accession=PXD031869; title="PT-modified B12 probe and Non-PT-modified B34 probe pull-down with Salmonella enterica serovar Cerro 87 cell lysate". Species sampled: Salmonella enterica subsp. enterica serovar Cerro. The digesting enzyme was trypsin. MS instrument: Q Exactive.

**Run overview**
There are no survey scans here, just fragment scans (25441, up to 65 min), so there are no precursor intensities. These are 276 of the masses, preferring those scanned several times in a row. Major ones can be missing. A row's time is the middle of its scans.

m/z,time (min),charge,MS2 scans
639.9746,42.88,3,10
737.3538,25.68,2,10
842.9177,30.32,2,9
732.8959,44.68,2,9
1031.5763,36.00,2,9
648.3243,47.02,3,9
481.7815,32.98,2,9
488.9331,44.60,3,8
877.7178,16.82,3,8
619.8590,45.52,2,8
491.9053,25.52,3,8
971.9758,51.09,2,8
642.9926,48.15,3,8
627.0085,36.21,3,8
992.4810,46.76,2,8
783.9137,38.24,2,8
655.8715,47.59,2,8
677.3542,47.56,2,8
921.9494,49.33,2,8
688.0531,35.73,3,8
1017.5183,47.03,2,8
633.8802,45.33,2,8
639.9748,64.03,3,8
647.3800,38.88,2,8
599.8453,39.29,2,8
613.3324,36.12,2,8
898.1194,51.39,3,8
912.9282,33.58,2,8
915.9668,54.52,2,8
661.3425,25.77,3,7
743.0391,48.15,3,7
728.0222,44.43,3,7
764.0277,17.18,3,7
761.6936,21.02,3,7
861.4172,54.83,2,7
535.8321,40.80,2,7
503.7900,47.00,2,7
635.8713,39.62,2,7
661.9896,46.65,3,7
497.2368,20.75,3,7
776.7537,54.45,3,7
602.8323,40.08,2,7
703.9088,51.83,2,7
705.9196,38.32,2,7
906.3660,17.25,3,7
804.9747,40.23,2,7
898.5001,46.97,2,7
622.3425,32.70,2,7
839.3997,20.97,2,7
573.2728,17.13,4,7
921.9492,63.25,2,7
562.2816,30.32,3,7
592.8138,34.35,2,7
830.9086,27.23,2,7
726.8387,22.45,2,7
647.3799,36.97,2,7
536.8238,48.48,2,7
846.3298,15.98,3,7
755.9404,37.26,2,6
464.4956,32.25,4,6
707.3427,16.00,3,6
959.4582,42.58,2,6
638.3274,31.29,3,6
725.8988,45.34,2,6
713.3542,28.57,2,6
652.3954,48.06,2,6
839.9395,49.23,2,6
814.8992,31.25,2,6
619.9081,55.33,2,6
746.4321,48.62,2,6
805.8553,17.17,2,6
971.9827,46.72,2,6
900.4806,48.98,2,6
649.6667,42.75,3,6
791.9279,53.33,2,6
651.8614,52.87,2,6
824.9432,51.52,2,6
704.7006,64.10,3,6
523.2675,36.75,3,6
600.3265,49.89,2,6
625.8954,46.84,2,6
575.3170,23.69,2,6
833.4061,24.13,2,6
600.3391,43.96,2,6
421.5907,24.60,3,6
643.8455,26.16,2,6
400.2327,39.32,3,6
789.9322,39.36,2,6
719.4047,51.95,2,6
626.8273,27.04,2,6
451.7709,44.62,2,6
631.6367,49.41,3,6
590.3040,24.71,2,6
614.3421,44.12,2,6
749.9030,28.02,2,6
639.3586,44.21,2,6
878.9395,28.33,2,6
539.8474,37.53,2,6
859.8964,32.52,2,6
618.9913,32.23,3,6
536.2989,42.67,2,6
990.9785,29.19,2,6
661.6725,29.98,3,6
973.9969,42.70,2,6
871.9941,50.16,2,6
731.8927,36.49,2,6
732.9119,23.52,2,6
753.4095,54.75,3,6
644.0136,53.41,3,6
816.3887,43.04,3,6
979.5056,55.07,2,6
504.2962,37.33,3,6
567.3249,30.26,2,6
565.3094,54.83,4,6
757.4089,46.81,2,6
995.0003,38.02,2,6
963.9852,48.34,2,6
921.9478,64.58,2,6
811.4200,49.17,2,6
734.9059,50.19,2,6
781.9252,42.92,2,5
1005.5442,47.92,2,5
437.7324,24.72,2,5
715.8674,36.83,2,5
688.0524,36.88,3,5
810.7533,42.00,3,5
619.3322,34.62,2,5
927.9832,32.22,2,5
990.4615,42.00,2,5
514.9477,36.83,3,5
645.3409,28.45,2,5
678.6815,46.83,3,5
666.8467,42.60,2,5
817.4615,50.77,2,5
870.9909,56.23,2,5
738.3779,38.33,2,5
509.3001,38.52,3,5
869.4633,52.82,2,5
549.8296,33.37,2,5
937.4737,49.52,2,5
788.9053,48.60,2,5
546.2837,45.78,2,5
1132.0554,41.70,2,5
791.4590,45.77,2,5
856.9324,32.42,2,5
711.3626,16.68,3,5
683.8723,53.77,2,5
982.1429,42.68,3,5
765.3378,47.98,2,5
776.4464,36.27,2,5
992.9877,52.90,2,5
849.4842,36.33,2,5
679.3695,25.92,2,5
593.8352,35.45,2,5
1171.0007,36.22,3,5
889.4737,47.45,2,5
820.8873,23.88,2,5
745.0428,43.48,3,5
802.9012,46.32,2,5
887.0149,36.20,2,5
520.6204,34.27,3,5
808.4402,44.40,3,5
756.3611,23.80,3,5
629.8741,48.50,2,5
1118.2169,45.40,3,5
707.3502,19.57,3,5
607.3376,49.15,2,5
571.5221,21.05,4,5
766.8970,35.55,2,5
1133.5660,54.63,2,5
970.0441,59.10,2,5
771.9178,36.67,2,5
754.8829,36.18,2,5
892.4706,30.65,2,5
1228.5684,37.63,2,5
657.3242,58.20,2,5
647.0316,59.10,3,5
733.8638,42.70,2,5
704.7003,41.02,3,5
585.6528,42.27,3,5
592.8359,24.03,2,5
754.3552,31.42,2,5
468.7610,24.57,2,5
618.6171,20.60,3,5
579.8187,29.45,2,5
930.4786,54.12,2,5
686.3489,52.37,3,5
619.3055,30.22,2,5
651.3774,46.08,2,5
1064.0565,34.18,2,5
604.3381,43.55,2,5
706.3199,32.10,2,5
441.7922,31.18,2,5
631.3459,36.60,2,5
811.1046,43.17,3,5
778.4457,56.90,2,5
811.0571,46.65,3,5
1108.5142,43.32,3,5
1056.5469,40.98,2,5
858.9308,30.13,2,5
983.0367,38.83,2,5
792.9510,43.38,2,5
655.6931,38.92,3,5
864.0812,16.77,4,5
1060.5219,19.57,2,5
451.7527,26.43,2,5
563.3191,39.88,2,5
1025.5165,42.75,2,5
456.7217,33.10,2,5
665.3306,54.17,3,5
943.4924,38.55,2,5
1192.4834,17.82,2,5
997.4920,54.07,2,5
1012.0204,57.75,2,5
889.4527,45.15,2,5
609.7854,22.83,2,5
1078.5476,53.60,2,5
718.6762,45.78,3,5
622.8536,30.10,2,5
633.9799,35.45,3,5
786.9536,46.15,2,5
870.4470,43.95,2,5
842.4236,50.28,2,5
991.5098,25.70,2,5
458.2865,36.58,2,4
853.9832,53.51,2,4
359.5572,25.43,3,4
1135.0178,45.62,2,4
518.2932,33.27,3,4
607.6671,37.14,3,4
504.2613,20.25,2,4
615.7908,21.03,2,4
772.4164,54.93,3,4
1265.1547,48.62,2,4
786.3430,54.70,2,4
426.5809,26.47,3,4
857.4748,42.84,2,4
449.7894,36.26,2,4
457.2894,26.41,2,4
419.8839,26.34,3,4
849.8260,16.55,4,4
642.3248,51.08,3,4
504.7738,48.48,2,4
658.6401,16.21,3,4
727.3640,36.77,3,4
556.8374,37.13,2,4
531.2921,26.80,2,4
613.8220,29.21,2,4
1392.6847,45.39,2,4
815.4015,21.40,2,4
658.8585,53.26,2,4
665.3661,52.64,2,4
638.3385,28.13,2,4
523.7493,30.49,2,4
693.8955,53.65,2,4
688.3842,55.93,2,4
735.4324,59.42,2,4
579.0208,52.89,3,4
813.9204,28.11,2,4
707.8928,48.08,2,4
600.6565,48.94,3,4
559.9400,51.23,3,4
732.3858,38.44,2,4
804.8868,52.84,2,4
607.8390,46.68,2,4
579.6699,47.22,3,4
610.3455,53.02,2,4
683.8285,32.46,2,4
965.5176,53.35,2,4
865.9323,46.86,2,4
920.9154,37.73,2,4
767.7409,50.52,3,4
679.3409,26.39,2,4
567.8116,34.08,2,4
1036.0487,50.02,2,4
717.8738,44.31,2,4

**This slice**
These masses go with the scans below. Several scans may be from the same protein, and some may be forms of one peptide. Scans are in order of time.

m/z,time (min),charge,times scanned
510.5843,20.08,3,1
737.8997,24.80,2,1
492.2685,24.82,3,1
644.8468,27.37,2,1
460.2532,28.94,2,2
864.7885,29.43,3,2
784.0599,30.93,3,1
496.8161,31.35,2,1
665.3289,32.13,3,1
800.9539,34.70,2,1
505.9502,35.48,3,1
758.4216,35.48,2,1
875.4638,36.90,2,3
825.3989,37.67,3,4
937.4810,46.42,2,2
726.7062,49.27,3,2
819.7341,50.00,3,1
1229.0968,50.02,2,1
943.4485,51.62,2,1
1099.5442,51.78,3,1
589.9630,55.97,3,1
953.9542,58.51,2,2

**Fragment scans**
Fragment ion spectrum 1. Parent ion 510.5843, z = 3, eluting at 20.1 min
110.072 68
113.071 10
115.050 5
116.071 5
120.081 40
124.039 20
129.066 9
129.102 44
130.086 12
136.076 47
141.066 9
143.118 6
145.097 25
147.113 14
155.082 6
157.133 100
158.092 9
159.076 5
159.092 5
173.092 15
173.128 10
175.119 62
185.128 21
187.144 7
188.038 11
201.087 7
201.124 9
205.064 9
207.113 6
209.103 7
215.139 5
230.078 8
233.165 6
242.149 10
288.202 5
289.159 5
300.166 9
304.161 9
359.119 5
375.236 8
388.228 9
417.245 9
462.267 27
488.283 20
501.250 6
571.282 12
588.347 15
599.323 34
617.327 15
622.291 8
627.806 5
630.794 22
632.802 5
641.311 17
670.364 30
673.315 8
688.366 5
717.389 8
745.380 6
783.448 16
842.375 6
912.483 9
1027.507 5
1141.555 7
Assignments: Imm-H 110.07, a2 157.13, y1-NH3 158.09, int SI-CO 173.13, y1 175.12, b2 185.13, int SI 201.12, int GM(ox) 205.06, int AH 209.10, int ND 230.08, b3 242.15, y2 288.20, y5++ 300.17, int NDE 359.12, y3 375.24, y4 462.27, y10++ 571.28, y5 599.32, y12-CH4SO++ 641.31, y6 670.36, y12++ 673.32, y7 783.45, b8-H2O 842.38, y8 912.48, y9 1027.51, y10 1141.56
Interpretation: ALGM(ox)NDELAHSSIR (prob. 0.99)
Source protein: Cysteine desulfurase IscS (iscS, Q8ZN40)

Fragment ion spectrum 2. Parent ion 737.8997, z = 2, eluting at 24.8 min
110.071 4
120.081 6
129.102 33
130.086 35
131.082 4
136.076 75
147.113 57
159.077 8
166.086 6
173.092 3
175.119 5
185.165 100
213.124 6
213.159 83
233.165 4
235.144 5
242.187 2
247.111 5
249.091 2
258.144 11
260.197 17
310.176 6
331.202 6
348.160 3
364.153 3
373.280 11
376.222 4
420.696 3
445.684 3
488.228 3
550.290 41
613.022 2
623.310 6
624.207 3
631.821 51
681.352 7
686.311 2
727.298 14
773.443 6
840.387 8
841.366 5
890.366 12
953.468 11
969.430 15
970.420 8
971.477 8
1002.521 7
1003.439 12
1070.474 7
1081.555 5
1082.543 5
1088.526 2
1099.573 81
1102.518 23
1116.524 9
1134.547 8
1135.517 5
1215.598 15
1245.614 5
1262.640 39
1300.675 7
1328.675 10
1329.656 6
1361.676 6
Assignments: y1-H2O 129.10, y1-NH3 130.09, Imm-Y 136.08, y1 147.11, a2 185.17, b2 213.16, y2-H2O 242.19, y2 260.20, y3 373.28, b3 376.22, y9++ 550.29, y10-NH3++ 623.31, y10++ 631.82, y11++ 681.35, int PNDRED 727.30, y6 773.44, y8 1002.52, y9-H2O 1081.56, y9-NH3 1082.54, y9 1099.57, b9 1102.52, b10 1215.60, y10-NH3 1245.61, y10 1262.64, b11 1328.68
Interpretation: IVYPNDREDLLK (prob. 0.99)
Source protein: Inducible lysine decarboxylase (cadA, P0A1Z0)

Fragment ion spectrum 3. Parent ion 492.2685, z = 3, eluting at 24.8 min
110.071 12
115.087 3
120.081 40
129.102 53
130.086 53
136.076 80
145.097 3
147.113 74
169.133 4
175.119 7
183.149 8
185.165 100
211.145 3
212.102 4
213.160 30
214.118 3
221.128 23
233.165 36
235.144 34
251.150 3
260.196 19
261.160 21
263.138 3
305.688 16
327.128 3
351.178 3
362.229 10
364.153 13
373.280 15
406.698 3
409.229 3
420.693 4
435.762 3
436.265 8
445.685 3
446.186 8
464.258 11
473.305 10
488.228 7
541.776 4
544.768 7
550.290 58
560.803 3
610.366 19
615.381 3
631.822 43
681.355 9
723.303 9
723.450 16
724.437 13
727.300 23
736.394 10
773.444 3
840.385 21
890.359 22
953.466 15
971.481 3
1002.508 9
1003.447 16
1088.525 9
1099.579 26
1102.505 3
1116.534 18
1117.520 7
The same neutral mass as scan 2, in a different charge state and at about the same time. Shared peaks include scan 2's y1, y2, y3, y6, y9, y9++, y10++ and y11++.
Assignments: y1-H2O 129.10, y1-NH3 130.09, Imm-Y 136.08, y1 147.11, a2 185.17, int PN 212.10, b2 213.16, int VY-CO 235.14, y2 260.20, int VY 263.14, int PND 327.13, y3 373.28, y9-NH3++ 541.78, y9++ 550.29, y10++ 631.82, y11++ 681.36, int PNDRED 727.30, y6 773.44, y9 1099.58, b9 1102.51
Interpretation: IVYPNDREDLLK (prob. 0.99)
Source protein: Inducible lysine decarboxylase (cadA, P0A1Z0)

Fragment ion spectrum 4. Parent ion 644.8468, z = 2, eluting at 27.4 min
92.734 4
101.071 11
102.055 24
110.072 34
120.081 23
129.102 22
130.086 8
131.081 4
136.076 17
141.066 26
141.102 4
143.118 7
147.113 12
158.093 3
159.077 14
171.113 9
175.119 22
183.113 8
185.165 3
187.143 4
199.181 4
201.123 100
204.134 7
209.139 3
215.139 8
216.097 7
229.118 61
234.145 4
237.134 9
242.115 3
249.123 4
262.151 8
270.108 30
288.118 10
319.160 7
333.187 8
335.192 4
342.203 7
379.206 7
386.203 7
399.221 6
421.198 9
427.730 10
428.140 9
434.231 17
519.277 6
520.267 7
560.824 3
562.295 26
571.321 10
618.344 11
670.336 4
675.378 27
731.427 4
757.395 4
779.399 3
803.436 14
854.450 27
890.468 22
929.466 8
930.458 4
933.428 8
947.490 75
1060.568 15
Assignments: Imm-Q 101.07, int AS-CO 131.08, int AS-H2O 141.07, int LG-CO 143.12, y1-NH3 158.09, int AS 159.08, int LG 171.11, y1 175.12, a2 201.12, int SQ 216.10, b2 229.12, y2 262.15, y3 333.19, b3 342.20, int LGSQ 386.20, b4 399.22, y4 434.23, y5 562.30, y6 675.38, y7 803.44, y8 890.47, y9-NH3 930.46, y9 947.49, y10 1060.57
Interpretation: DLLGSQIQTASR (prob. 0.99)
Source protein: AraC family transcriptional regulator (A6E75_14130, A0A2T9Q544)

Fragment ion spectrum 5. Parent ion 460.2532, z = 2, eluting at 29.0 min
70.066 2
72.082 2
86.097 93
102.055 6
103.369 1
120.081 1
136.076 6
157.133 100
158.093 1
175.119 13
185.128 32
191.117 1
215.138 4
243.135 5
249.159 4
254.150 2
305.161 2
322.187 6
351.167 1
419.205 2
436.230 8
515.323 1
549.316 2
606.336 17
Assignments: Imm-L/I 86.10, Imm-E 102.06, Imm-F 120.08, a2 157.13, y1-NH3 158.09, y1 175.12, b2 185.13, int LE-CO 215.14, int LE 243.14, y2-NH3 305.16, y2 322.19, y3-NH3 419.21, y3 436.23, y4 549.32, y5 606.34
Interpretation: ALEGLNFR (prob. 0.99)
Source protein: Inducible lysine decarboxylase (cadA, P0A1Z0)

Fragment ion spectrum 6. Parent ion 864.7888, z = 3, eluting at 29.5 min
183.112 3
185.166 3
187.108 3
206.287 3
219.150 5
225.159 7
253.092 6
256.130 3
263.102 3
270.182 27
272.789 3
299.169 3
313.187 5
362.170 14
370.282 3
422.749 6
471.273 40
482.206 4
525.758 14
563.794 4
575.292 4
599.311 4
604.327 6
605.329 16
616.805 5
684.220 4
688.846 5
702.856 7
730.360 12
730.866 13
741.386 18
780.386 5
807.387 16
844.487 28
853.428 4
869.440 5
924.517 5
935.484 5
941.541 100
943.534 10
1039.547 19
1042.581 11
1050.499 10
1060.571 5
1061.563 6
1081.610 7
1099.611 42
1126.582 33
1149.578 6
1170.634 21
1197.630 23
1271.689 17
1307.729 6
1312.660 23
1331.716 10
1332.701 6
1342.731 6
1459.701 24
Assignments: -
Interpretation: unidentified

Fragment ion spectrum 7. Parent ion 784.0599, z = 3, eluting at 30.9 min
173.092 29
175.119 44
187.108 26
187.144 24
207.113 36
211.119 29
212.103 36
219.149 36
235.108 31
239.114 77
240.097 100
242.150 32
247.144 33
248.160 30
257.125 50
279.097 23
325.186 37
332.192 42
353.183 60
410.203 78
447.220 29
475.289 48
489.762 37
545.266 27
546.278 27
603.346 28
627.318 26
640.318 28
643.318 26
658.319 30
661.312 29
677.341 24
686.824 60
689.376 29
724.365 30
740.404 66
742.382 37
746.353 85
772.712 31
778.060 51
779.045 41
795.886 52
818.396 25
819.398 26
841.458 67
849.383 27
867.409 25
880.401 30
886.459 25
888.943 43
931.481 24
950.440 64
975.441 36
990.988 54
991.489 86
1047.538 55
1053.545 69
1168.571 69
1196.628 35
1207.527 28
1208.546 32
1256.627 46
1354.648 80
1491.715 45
Assignments: int SV 187.11, int FS-CO 207.11, int FS 235.11, b2-H2O 239.11, b2-NH3 240.10, int QL 242.15, y2 248.16, b2 257.13, b3-NH3 353.18, b4-NH3 410.20, y4 475.29, b9-H2O++ 489.76, y5 603.35, b11-H2O++ 640.32, b6-H2O 643.32, y6 740.40, b7-H2O 742.38, y12++ 746.35, precursor-H2O+++ 778.06, y13++ 795.89, b8-H2O 841.46, y15++ 888.94, y17++ 990.99, y17++ M+1 991.49, y18++ 1047.54, y9 1053.55, y10 1168.57, b12 1354.65, y12 1491.72
Interpretation: QQLGFSVVHWDGQQHQNLTK (prob. 0.99)
Source protein: AraC family transcriptional regulator (A6E75_14130, A0A2T9Q544)

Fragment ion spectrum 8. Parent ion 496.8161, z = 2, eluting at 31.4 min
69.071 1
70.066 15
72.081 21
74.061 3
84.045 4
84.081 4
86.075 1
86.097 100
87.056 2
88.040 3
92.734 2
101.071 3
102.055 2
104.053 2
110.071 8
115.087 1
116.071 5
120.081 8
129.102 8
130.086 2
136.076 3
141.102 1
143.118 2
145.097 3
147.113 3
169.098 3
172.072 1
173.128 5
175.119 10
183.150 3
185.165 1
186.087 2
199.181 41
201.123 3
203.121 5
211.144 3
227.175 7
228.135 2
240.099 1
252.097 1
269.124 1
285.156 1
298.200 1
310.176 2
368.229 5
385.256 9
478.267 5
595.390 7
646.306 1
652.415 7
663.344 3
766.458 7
Assignments: Imm-P 70.07, Imm-L/I 86.10, Imm-N 87.06, int NG 172.07, y1 175.12, int PL-CO 183.15, a2 199.18, int PL 211.14, b2 227.18, int IN 228.14, int NGP 269.12, int ING 285.16, y5++ 298.20, y3-NH3 368.23, y3 385.26, b5-NH3 478.27, y5 595.39, y6 652.42, y7 766.46
Interpretation: LINGPLPLR (prob. 0.95)
Source protein: AraC family transcriptional regulator (A6E75_14130, A0A2T9Q544)

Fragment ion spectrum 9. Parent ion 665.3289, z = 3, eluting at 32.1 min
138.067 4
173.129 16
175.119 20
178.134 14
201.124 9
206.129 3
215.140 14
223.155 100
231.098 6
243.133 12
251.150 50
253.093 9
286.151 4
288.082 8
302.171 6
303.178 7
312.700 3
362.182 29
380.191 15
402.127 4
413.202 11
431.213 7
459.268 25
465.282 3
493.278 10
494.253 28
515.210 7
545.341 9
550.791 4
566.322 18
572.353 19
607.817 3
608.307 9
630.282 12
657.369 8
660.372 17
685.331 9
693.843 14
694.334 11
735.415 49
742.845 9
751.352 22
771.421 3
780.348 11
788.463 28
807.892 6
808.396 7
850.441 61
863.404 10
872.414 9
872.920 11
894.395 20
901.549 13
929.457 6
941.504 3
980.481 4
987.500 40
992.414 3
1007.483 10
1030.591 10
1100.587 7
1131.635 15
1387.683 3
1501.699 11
Assignments: -
Interpretation: none found

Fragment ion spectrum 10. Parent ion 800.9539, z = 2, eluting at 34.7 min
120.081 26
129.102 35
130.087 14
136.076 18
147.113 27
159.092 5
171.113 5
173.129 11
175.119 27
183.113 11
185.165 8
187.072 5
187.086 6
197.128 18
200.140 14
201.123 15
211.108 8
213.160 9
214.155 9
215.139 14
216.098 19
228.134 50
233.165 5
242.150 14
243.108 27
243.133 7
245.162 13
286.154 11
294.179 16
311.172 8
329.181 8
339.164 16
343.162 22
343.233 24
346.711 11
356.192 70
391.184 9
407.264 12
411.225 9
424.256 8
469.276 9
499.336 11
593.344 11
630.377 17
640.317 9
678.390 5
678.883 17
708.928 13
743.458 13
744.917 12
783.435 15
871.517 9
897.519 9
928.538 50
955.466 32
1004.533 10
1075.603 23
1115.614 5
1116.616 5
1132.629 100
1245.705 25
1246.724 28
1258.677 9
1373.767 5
Assignments: -
Interpretation: not identified

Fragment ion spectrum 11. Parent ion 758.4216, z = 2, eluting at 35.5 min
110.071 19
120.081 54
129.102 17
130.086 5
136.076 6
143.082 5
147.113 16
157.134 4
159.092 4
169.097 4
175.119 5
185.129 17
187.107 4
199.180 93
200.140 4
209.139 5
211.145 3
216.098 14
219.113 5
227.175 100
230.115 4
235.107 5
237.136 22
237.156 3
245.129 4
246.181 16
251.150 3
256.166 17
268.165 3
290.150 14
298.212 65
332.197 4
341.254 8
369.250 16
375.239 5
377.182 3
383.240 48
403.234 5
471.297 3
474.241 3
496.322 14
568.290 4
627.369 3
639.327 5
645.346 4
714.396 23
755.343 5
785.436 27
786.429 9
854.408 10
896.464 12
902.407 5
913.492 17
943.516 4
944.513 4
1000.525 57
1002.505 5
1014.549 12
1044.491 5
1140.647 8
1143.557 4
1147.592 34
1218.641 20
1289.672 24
Assignments: Imm-H 110.07, Imm-F 120.08, y1-H2O 129.10, y1-NH3 130.09, int AA 143.08, y1 147.11, int LA-CO 157.13, int LA 185.13, a2 199.18, int HV-CO 209.14, int SQ 216.10, int AF 219.11, b2 227.18, int FS 235.11, int HV 237.14, y2 246.18, int IH 251.15, int LAA 256.17, int AAF 290.15, b3 298.21, a4 341.25, b4 369.25, int AAFS 377.18, y3 383.24, int LAAF 403.23, y4 496.32, y5 627.37, y6 714.40, y7 785.44, y8-NH3 896.46, y8 913.49, y9 1000.53, b10-H2O 1002.51, y10 1147.59, y12 1289.67
Interpretation: LLAAFSQASMIHVK (prob. 0.99)
Source protein: Inducible lysine decarboxylase (cadA, P0A1Z0)

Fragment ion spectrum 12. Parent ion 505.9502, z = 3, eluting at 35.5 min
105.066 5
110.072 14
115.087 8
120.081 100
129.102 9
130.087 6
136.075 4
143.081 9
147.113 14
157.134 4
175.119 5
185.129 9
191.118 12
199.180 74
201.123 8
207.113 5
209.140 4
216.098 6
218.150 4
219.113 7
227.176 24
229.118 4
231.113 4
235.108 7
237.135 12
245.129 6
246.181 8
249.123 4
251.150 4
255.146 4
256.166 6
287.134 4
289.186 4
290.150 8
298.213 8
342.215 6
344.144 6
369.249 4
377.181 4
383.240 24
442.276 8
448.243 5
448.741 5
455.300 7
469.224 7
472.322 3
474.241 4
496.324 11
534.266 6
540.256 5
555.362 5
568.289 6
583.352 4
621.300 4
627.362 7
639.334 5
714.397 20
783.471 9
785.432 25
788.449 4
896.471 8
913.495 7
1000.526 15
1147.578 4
The same neutral mass as scan 11, at another charge and at about the same time. The peaks in common include that scan's y2, y3, y4, y5, y6, y7, y8 and y9.
Assignments: Imm-H 110.07, int AA-CO 115.09, Imm-F 120.08, y1-H2O 129.10, y1-NH3 130.09, int AA 143.08, y1 147.11, int LA-CO 157.13, int LA 185.13, int AF-CO 191.12, a2 199.18, int FS-CO 207.11, int HV-CO 209.14, int SQ 216.10, int AF 219.11, b2 227.18, int FS 235.11, int HV 237.14, y2 246.18, int IH 251.15, int LAA 256.17, int SQA 287.13, int AAF 290.15, b3 298.21, b4 369.25, int AAFS 377.18, y3 383.24, y8-H2O++ 448.24, y8-NH3++ 448.74, int SMIH 469.22, y4 496.32, y5 627.36, y6 714.40, y7 785.43, y8-NH3 896.47, y8 913.50, y9 1000.53
Interpretation: LLAAFSQASMIHVK (prob. 0.99)
Source protein: Inducible lysine decarboxylase (cadA, P0A1Z0)
Probable co-eluting peptide: VEDLLGLPR, 2+, precursor 506.30. Ions: y1 175.12, b2 229.12, b3 344.14, y4 442.28, y5 555.36, y7 783.47

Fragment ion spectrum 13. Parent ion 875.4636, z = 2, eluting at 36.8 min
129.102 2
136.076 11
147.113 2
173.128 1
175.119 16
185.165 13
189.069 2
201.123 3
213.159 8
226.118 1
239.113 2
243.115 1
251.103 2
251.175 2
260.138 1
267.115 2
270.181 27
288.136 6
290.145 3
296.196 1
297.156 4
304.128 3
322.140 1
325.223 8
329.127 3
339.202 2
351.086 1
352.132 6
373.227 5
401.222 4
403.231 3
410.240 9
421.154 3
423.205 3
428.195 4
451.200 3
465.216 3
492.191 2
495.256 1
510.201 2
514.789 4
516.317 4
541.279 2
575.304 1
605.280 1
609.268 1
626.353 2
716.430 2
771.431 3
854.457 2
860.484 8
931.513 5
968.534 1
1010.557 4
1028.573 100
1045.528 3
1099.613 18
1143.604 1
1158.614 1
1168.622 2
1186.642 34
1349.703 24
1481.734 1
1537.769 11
Assignments: Imm-Y 136.08, int TV-CO 173.13, y1 175.12, a2 185.17, int GM 189.07, int TV 201.12, b2 213.16, int PAG 226.12, int YS 251.10, b3 270.18, int VGM 288.14, y2 290.15, int APAG 297.16, int YSA-H2O 304.13, int YSA 322.14, int GMY 352.13, a4 373.23, b4 401.22, y3 403.23, int VGMY 451.20, y10++ 514.79, y4 516.32, y6 716.43, y8 860.48, y9 931.51, y10-H2O 1010.56, y10 1028.57, y11 1099.61, y12-H2O 1168.62, y12 1186.64, y13 1349.70, y15 1537.77
Interpretation: IVGMYSAPAGSTVLIDR (prob. 0.99)
Source protein: Inducible lysine decarboxylase (cadA, P0A1Z0)

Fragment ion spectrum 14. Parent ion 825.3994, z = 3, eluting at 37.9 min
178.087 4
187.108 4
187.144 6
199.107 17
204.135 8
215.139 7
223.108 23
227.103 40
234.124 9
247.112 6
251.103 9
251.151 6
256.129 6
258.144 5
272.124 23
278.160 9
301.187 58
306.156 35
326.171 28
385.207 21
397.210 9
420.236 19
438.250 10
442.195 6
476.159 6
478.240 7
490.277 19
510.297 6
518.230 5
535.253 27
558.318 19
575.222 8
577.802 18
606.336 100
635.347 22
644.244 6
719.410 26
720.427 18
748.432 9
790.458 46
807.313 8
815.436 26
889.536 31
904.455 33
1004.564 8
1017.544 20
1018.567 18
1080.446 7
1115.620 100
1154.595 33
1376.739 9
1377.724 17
Assignments: -
Interpretation: unassigned

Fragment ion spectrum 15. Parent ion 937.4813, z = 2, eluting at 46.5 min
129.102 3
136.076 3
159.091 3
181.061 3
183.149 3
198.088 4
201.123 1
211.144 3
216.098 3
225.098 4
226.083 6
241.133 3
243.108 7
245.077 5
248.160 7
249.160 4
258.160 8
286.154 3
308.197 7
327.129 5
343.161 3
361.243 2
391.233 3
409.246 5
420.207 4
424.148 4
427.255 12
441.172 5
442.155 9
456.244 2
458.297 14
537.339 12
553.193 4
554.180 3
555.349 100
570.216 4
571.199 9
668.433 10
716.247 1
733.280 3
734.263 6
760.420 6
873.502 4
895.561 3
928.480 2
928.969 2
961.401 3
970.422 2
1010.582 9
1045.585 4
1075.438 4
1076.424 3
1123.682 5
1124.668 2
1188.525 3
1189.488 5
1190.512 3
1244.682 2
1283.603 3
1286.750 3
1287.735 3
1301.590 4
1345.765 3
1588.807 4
Assignments: y1-H2O 129.10, Imm-Y 136.08, int LP-CO 183.15, int NT-H2O 198.09, int LP 211.14, int NT 216.10, b2-H2O 225.10, b2-NH3 226.08, b2 243.11, int DE 245.08, y2 248.16, int LPP 308.20, b3-NH3 327.13, int IDN 343.16, y3 361.24, int PPLT 409.25, b4-H2O 441.17, b4-NH3 442.16, int IDNI 456.24, y4 458.30, y5-H2O 537.34, y5 555.35, b5-H2O 570.22, b5-NH3 571.20, y6 668.43, b6-H2O 733.28, b6-NH3 734.26, y8 895.56, precursor-H2O++ 928.48, precursor-NH3++ 928.97, y9 1010.58, b9-H2O 1075.44, b9-NH3 1076.42, b10-H2O 1188.53, b10-NH3 1189.49, b11-H2O 1301.59
Interpretation: QNTDEYIDNILPPLTK (prob. 0.99)
Source protein: Inducible lysine decarboxylase (cadA, P0A1Z0)

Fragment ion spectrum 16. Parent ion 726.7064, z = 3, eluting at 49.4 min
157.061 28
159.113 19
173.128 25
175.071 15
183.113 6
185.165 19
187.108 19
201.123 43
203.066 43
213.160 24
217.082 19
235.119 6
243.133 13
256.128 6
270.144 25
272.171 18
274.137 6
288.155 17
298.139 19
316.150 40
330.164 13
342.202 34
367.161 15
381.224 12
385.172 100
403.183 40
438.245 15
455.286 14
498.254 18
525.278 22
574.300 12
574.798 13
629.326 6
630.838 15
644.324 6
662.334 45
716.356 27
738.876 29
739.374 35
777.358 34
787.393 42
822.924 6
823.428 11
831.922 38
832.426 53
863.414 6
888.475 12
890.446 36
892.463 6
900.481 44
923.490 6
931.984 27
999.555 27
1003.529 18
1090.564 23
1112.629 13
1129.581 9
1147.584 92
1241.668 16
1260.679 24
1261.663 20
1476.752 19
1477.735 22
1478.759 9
Assignments: int SV-CO 159.11, int IS-CO 173.13, a2 175.07, int IS-H2O 183.11, int SV 187.11, int IS 201.12, b2 203.07, int SE 217.08, int PH 235.12, int EL 243.13, int SVS-H2O 256.13, int SVS 274.14, a3 288.16, b3-H2O 298.14, b3 316.15, int SEL 330.16, y3 381.22, b4-H2O 385.17, b4 403.18, y4 438.25, b5-H2O 498.25, y5 525.28, y11++ 574.30, y11++ M+1 574.80, y12++ 630.84, y6-H2O 644.32, y6 662.33, y14++ 738.88, y14++ M+1 739.37, y7 777.36, y16-H2O++ 822.92, y16-H2O++ M+1 823.43, y16++ 831.92, y16++ M+1 832.43, y17++ 888.48, y8 890.45, y18++ 931.98, y9 1003.53, y10 1090.56, y11-H2O 1129.58, y11 1147.58, y12 1260.68, y14 1476.75
Interpretation: SDISISVSELGSLLDHSGPHK (prob. 0.99)
Source protein: Inducible lysine decarboxylase (cadA, P0A1Z0)
Probable co-eluting peptide: VLEIVLASLDEPR, 2+, precursor 727.42. Ions: b2 213.16, y2 272.17, b3 342.20, b4 455.29, y5 629.33, y6 716.36, y7 787.39, y8 900.48, y10 1112.63, y11 1241.67

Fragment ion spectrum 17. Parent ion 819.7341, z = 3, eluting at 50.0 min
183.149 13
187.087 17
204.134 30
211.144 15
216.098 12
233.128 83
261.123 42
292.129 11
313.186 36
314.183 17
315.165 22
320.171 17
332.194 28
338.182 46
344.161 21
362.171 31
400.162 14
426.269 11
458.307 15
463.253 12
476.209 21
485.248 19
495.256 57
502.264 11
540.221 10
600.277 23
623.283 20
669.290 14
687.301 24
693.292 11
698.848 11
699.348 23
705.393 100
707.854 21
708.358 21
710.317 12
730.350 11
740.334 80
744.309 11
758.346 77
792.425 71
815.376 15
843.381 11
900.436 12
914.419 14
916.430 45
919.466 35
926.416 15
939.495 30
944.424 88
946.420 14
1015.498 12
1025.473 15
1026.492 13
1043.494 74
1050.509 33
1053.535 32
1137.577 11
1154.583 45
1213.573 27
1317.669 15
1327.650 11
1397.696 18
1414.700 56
Assignments: int PI-CO 183.15, y2 204.13, int PI 211.14, int TN 216.10, int PY-CO 233.13, int PY 261.12, int YQ 292.13, y3-H2O 314.18, y3-NH3 315.17, b3-H2O 320.17, y3 332.19, b3 338.18, b6++ 344.16, int PYT 362.17, int HFD 400.16, b4 485.25, y4 495.26, int PIYQ 502.26, b5 600.28, int PYTNF 623.28, y12-H2O++ 698.85, y6 705.39, y12++ 707.85, y12++ M+1 708.36, int PYTNFS 710.32, a7 730.35, b7-H2O 740.33, b7 758.35, y7 792.43, b16-H2O++ 916.43, b8-H2O 926.42, y8 939.50, b8 944.42, a9 1015.50, b9 1043.49, y9 1053.54, y10 1154.58, y12 1414.70
Interpretation: SIHFDSAWVPYTNFSPIYQGK (prob. 0.99)
Source protein: Inducible lysine decarboxylase (cadA, P0A1Z0)
Probable co-eluting peptide: AIQLYMGSMADAVIR, 2+, precursor 819.92. Ions: b3 313.19, b4 426.27, y4 458.31, y9 919.47, y10 1050.51, y11 1213.57

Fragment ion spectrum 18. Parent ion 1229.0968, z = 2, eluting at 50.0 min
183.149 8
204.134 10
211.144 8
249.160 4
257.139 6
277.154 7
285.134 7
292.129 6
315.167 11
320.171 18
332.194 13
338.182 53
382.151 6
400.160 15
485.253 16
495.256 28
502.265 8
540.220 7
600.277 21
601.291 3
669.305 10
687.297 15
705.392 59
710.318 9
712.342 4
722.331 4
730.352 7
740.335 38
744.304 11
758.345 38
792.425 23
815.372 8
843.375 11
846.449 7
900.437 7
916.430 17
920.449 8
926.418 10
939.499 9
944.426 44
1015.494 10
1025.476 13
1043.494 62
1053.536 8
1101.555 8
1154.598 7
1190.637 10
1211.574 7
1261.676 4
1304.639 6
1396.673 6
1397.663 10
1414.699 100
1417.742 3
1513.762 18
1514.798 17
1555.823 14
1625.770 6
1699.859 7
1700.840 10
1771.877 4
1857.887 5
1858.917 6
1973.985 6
The same neutral mass as scan 17, in a different charge state and at about the same time. Shared peaks include scan 17's y2, y3, y4, y6, y7, y8, y9 and y12.
Assignments: int PI-CO 183.15, y2 204.13, int PI 211.14, int IY-CO 249.16, int HF-CO 257.14, int IY 277.15, int HF 285.13, int YQ 292.13, y3-NH3 315.17, b3-H2O 320.17, y3 332.19, b3 338.18, int HFD 400.16, b4 485.25, y4 495.26, int PIYQ 502.27, b5 600.28, b6-H2O 669.31, y6 705.39, int PYTNFS 710.32, a7 730.35, b7-H2O 740.34, b7 758.35, y7 792.43, b16-H2O++ 916.43, y16-H2O++ 920.45, b8-H2O 926.42, y8 939.50, b8 944.43, a9 1015.49, b9-H2O 1025.48, b9 1043.49, y9 1053.54, y12-NH3 1397.66, y12 1414.70, y13 1513.76, y14 1699.86
Interpretation: SIHFDSAWVPYTNFSPIYQGK (prob. 0.99)
Source protein: Inducible lysine decarboxylase (cadA, P0A1Z0)

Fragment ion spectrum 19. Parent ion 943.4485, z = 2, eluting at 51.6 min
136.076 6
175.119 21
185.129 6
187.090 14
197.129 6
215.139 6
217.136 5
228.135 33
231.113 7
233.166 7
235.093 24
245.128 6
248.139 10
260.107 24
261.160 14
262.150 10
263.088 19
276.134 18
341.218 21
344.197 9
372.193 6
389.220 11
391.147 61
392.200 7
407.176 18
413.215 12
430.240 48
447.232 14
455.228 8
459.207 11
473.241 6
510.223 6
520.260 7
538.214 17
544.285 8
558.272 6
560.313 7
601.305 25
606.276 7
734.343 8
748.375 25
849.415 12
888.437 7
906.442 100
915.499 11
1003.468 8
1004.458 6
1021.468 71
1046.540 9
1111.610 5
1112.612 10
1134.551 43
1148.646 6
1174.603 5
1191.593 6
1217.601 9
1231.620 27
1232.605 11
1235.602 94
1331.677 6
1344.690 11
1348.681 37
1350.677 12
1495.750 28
Assignments: y1 175.12, int LT-H2O 197.13, int LT 215.14, int FL-CO 233.17, a2 235.09, int QF-CO 248.14, int MQ 260.11, int FL 261.16, y2 262.15, b2 263.09, int QF 276.13, int QFL 389.22, b3 391.15, int MQF 407.18, y4-NH3 413.22, y4 430.24, a4 510.22, int MQFL 520.26, b4 538.21, y5 544.29, y6 601.31, y7 748.38, y8 849.42, y9-H2O 888.44, y9 906.44, y10 1021.47, y11 1134.55, y12-H2O 1217.60, y12 1235.60, y13 1348.68, y14 1495.75
Interpretation: MMQFLTLDGTFGNPASR (prob. 0.99)
Source protein: Cysteine desulfurase IscS (iscS, Q8ZN40)

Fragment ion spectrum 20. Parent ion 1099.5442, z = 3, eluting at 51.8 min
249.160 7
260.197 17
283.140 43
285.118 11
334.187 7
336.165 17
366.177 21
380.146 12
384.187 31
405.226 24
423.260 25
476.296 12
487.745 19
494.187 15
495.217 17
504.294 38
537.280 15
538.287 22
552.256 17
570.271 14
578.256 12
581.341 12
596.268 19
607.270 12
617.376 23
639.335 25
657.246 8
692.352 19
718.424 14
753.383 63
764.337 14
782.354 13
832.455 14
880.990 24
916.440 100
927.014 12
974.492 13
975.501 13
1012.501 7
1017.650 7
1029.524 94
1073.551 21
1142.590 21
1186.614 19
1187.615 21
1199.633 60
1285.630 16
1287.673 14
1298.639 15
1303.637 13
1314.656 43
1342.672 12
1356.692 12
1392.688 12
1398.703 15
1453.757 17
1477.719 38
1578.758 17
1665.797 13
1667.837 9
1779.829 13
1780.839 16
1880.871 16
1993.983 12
Assignments: y2 260.20, int PNA 283.14, int PVH 334.19, int TYD 380.15, int TPNA 384.19, int PVHA 405.23, y3 423.26, int YNTD 494.19, b5-H2O 495.22, int PVHAV 504.29, y4 538.29, int PNATW 570.27, b6-H2O 596.27, int PVHAVI 617.38, y5 639.34, y6 753.38, b7-H2O 782.35, y7 916.44, y8-NH3 1012.50, y8 1029.52, y19-H2O++ 1073.55, y10 1199.63, b12-H2O 1285.63, b12 1303.64, y11 1314.66, y24++ 1392.69, b13-H2O 1398.70, y12 1477.72, y13 1578.76, y14 1665.80, y15 1779.83, y15 M+1 1780.84, y16 1880.87, y17 1993.98
Interpretation: ETPNATWPVHAVITNSTYDGLLYNTDYIK (prob. 0.99)
Source protein: Inducible lysine decarboxylase (cadA, P0A1Z0)

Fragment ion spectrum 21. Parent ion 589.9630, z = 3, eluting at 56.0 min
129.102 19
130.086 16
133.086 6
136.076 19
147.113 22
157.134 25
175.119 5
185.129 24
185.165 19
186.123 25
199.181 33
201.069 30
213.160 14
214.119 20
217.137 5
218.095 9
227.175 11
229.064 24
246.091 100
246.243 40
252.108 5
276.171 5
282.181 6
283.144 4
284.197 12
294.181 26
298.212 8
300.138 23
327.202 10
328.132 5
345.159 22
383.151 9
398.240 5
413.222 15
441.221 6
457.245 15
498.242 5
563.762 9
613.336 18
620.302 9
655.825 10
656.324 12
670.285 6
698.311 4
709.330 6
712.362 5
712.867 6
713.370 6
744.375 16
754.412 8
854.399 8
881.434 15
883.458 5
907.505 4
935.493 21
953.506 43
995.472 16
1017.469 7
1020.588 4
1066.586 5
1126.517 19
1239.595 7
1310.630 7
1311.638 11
Assignments: y1-H2O 129.10, y1-NH3 130.09, Imm-Y 136.08, y1 147.11, int IA-CO 157.13, int IA 185.13, int VI-CO 185.17, int NV-CO 186.12, int VI 213.16, int NV 214.12, a2 218.10, b2-NH3 229.06, b2 246.09, int NH 252.11, y2-H2O 276.17, int VIA 284.20, y2 294.18, int IAI 298.21, int NVI 327.20, b3-NH3 328.13, b3 345.16, int MNH 383.15, int NVIA 398.24, y7++ 441.22, y3 457.25, y8++ 498.24, y9++ 563.76, y5 613.34, y10++ 620.30, y11++ 655.83, b12++ 656.32, y12++ 712.36, y12++ M+1 712.87, y12++ M+2 713.37, y6 744.38, y7 881.43, y8 995.47, y9 1126.52, y10 1239.60, y11 1310.63, b12 1311.64
Interpretation: MNVIAIMNHMGVYFK (prob. 0.99)
Source protein: Inducible lysine decarboxylase (cadA, P0A1Z0)

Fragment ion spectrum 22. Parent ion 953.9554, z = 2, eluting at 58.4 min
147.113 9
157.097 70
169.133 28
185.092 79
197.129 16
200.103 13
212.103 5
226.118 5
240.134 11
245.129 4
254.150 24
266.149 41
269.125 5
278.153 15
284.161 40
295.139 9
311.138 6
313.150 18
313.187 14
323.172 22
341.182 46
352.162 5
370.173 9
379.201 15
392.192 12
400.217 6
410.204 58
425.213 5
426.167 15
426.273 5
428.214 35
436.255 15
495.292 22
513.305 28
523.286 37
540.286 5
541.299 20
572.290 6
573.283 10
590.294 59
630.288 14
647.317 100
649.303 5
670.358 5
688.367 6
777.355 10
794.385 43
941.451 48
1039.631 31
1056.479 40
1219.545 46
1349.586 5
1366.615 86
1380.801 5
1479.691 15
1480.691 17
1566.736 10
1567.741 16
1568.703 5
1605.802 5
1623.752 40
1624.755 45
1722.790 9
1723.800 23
Assignments: y1 147.11, a2 157.10, int PV-CO 169.13, b2 185.09, int PV 197.13, int PN 212.10, int PVG 254.15, b3-H2O 266.15, int GPN 269.13, y2 278.15, b3 284.16, int PNT-H2O 295.14, int FY 311.14, int PNT 313.15, b4-H2O 323.17, b4 341.18, int GPNT 370.17, y3 379.20, a5 400.22, b5-H2O 410.20, int FYD 426.17, b5 428.21, a6 513.31, b6-H2O 523.29, b6 541.30, y5-H2O 572.29, y5 590.29, y6-NH3 630.29, y6 647.32, b7-H2O 670.36, b7 688.37, y7-NH3 777.36, y7 794.39, y8 941.45, y9 1056.48, y10 1219.55, y11-NH3 1349.59, y11 1366.62, y12 1479.69, y12 M+1 1480.69, y13 1566.74, y13 M+1 1567.74, y14 1623.75, y14 M+1 1624.76
Interpretation: SPVGSIFYDFFGPNTMK (prob. 0.99)
Source protein: Inducible lysine decarboxylase (cadA, P0A1Z0)
Probable co-eluting peptide: AQILQQAGTSVLAQANQVPQNVLSLLR, 3+, precursor 954.21. Ions: b2 200.10, b3 313.19, b4 426.27, y9 1039.63, y12 1380.80

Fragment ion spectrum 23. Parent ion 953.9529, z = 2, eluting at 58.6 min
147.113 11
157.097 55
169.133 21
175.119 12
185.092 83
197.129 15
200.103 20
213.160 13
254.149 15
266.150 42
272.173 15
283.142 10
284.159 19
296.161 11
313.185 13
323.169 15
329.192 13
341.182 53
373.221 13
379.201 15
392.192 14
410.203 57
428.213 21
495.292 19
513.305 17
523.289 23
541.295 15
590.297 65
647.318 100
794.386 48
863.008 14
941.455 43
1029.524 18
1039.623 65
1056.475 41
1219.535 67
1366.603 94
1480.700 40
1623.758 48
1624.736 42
The same precursor as scan 22 and at about the same time. Recurring here: that scan's y5, y6, y7, y8, y9, y10, y11 and y14.
Assignments: y1 147.11, a2 157.10, int PV-CO 169.13, b2 185.09, int PV 197.13, int PVG 254.15, b3-H2O 266.15, b3 284.16, a4 313.19, b4-H2O 323.17, b4 341.18, y3 379.20, b5-H2O 410.20, b5 428.21, a6 513.31, b6-H2O 523.29, b6 541.30, y5 590.30, y6 647.32, y7 794.39, y8 941.46, y9 1056.48, y10 1219.54, y11 1366.60, y14 1623.76
Interpretation: SPVGSIFYDFFGPNTMK (prob. 0.99)
Source protein: Inducible lysine decarboxylase (cadA, P0A1Z0)

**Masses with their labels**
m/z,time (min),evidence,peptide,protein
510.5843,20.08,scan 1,ALGM(ox)NDELAHSSIR,iscS
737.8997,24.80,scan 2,IVYPNDREDLLK,cadA
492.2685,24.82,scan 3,IVYPNDREDLLK,cadA
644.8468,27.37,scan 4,DLLGSQIQTASR,AraC family transcriptional regulator (A0A2T9Q544)
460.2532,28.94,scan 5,ALEGLNFR,cadA
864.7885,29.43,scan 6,unknown,-
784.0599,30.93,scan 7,QQLGFSVVHWDGQQHQNLTK,AraC family transcriptional regulator (A0A2T9Q544)
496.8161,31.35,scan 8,LINGPLPLR,AraC family transcriptional regulator (A0A2T9Q544)
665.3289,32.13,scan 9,unknown,-
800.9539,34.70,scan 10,unknown,-
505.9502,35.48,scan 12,LLAAFSQASMIHVK,cadA
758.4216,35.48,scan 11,LLAAFSQASMIHVK,cadA
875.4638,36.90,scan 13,IVGMYSAPAGSTVLIDR,cadA
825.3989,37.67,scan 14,unknown,-
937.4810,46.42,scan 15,QNTDEYIDNILPPLTK,cadA
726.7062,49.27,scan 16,SDISISVSELGSLLDHSGPHK,cadA
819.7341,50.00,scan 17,SIHFDSAWVPYTNFSPIYQGK,cadA
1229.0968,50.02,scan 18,SIHFDSAWVPYTNFSPIYQGK,cadA
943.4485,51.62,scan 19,MMQFLTLDGTFGNPASR,iscS
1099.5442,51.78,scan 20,ETPNATWPVHAVITNSTYDGLLYNTDYIK,cadA
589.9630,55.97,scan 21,MNVIAIMNHMGVYFK,cadA
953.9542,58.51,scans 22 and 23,SPVGSIFYDFFGPNTMK,cadA

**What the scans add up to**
- Scans 1 and 19: 2 peptides of Cysteine desulfurase IscS (iscS, Q8ZN40). These scans cover residues 23-39 and 341-354 of its 404 residues.
- Scans 2, 3, 5, 11, 12, 13, 15, 16, 17, 18, 20, 21, 22 and 23: 10 peptides of Inducible lysine decarboxylase (cadA, P0A1Z0). These scans cover residues 1-15, 25-44, 119-134, 161-198, 226-242, 291-319, 326-346 and 368-381 of its 714 residues.
- Scans 4, 7 and 8: 3 peptides of AraC family transcriptional regulator (A6E75_14130, A0A2T9Q544). These scans cover residues 12-20, 92-111 and 155-166 of its 278 residues.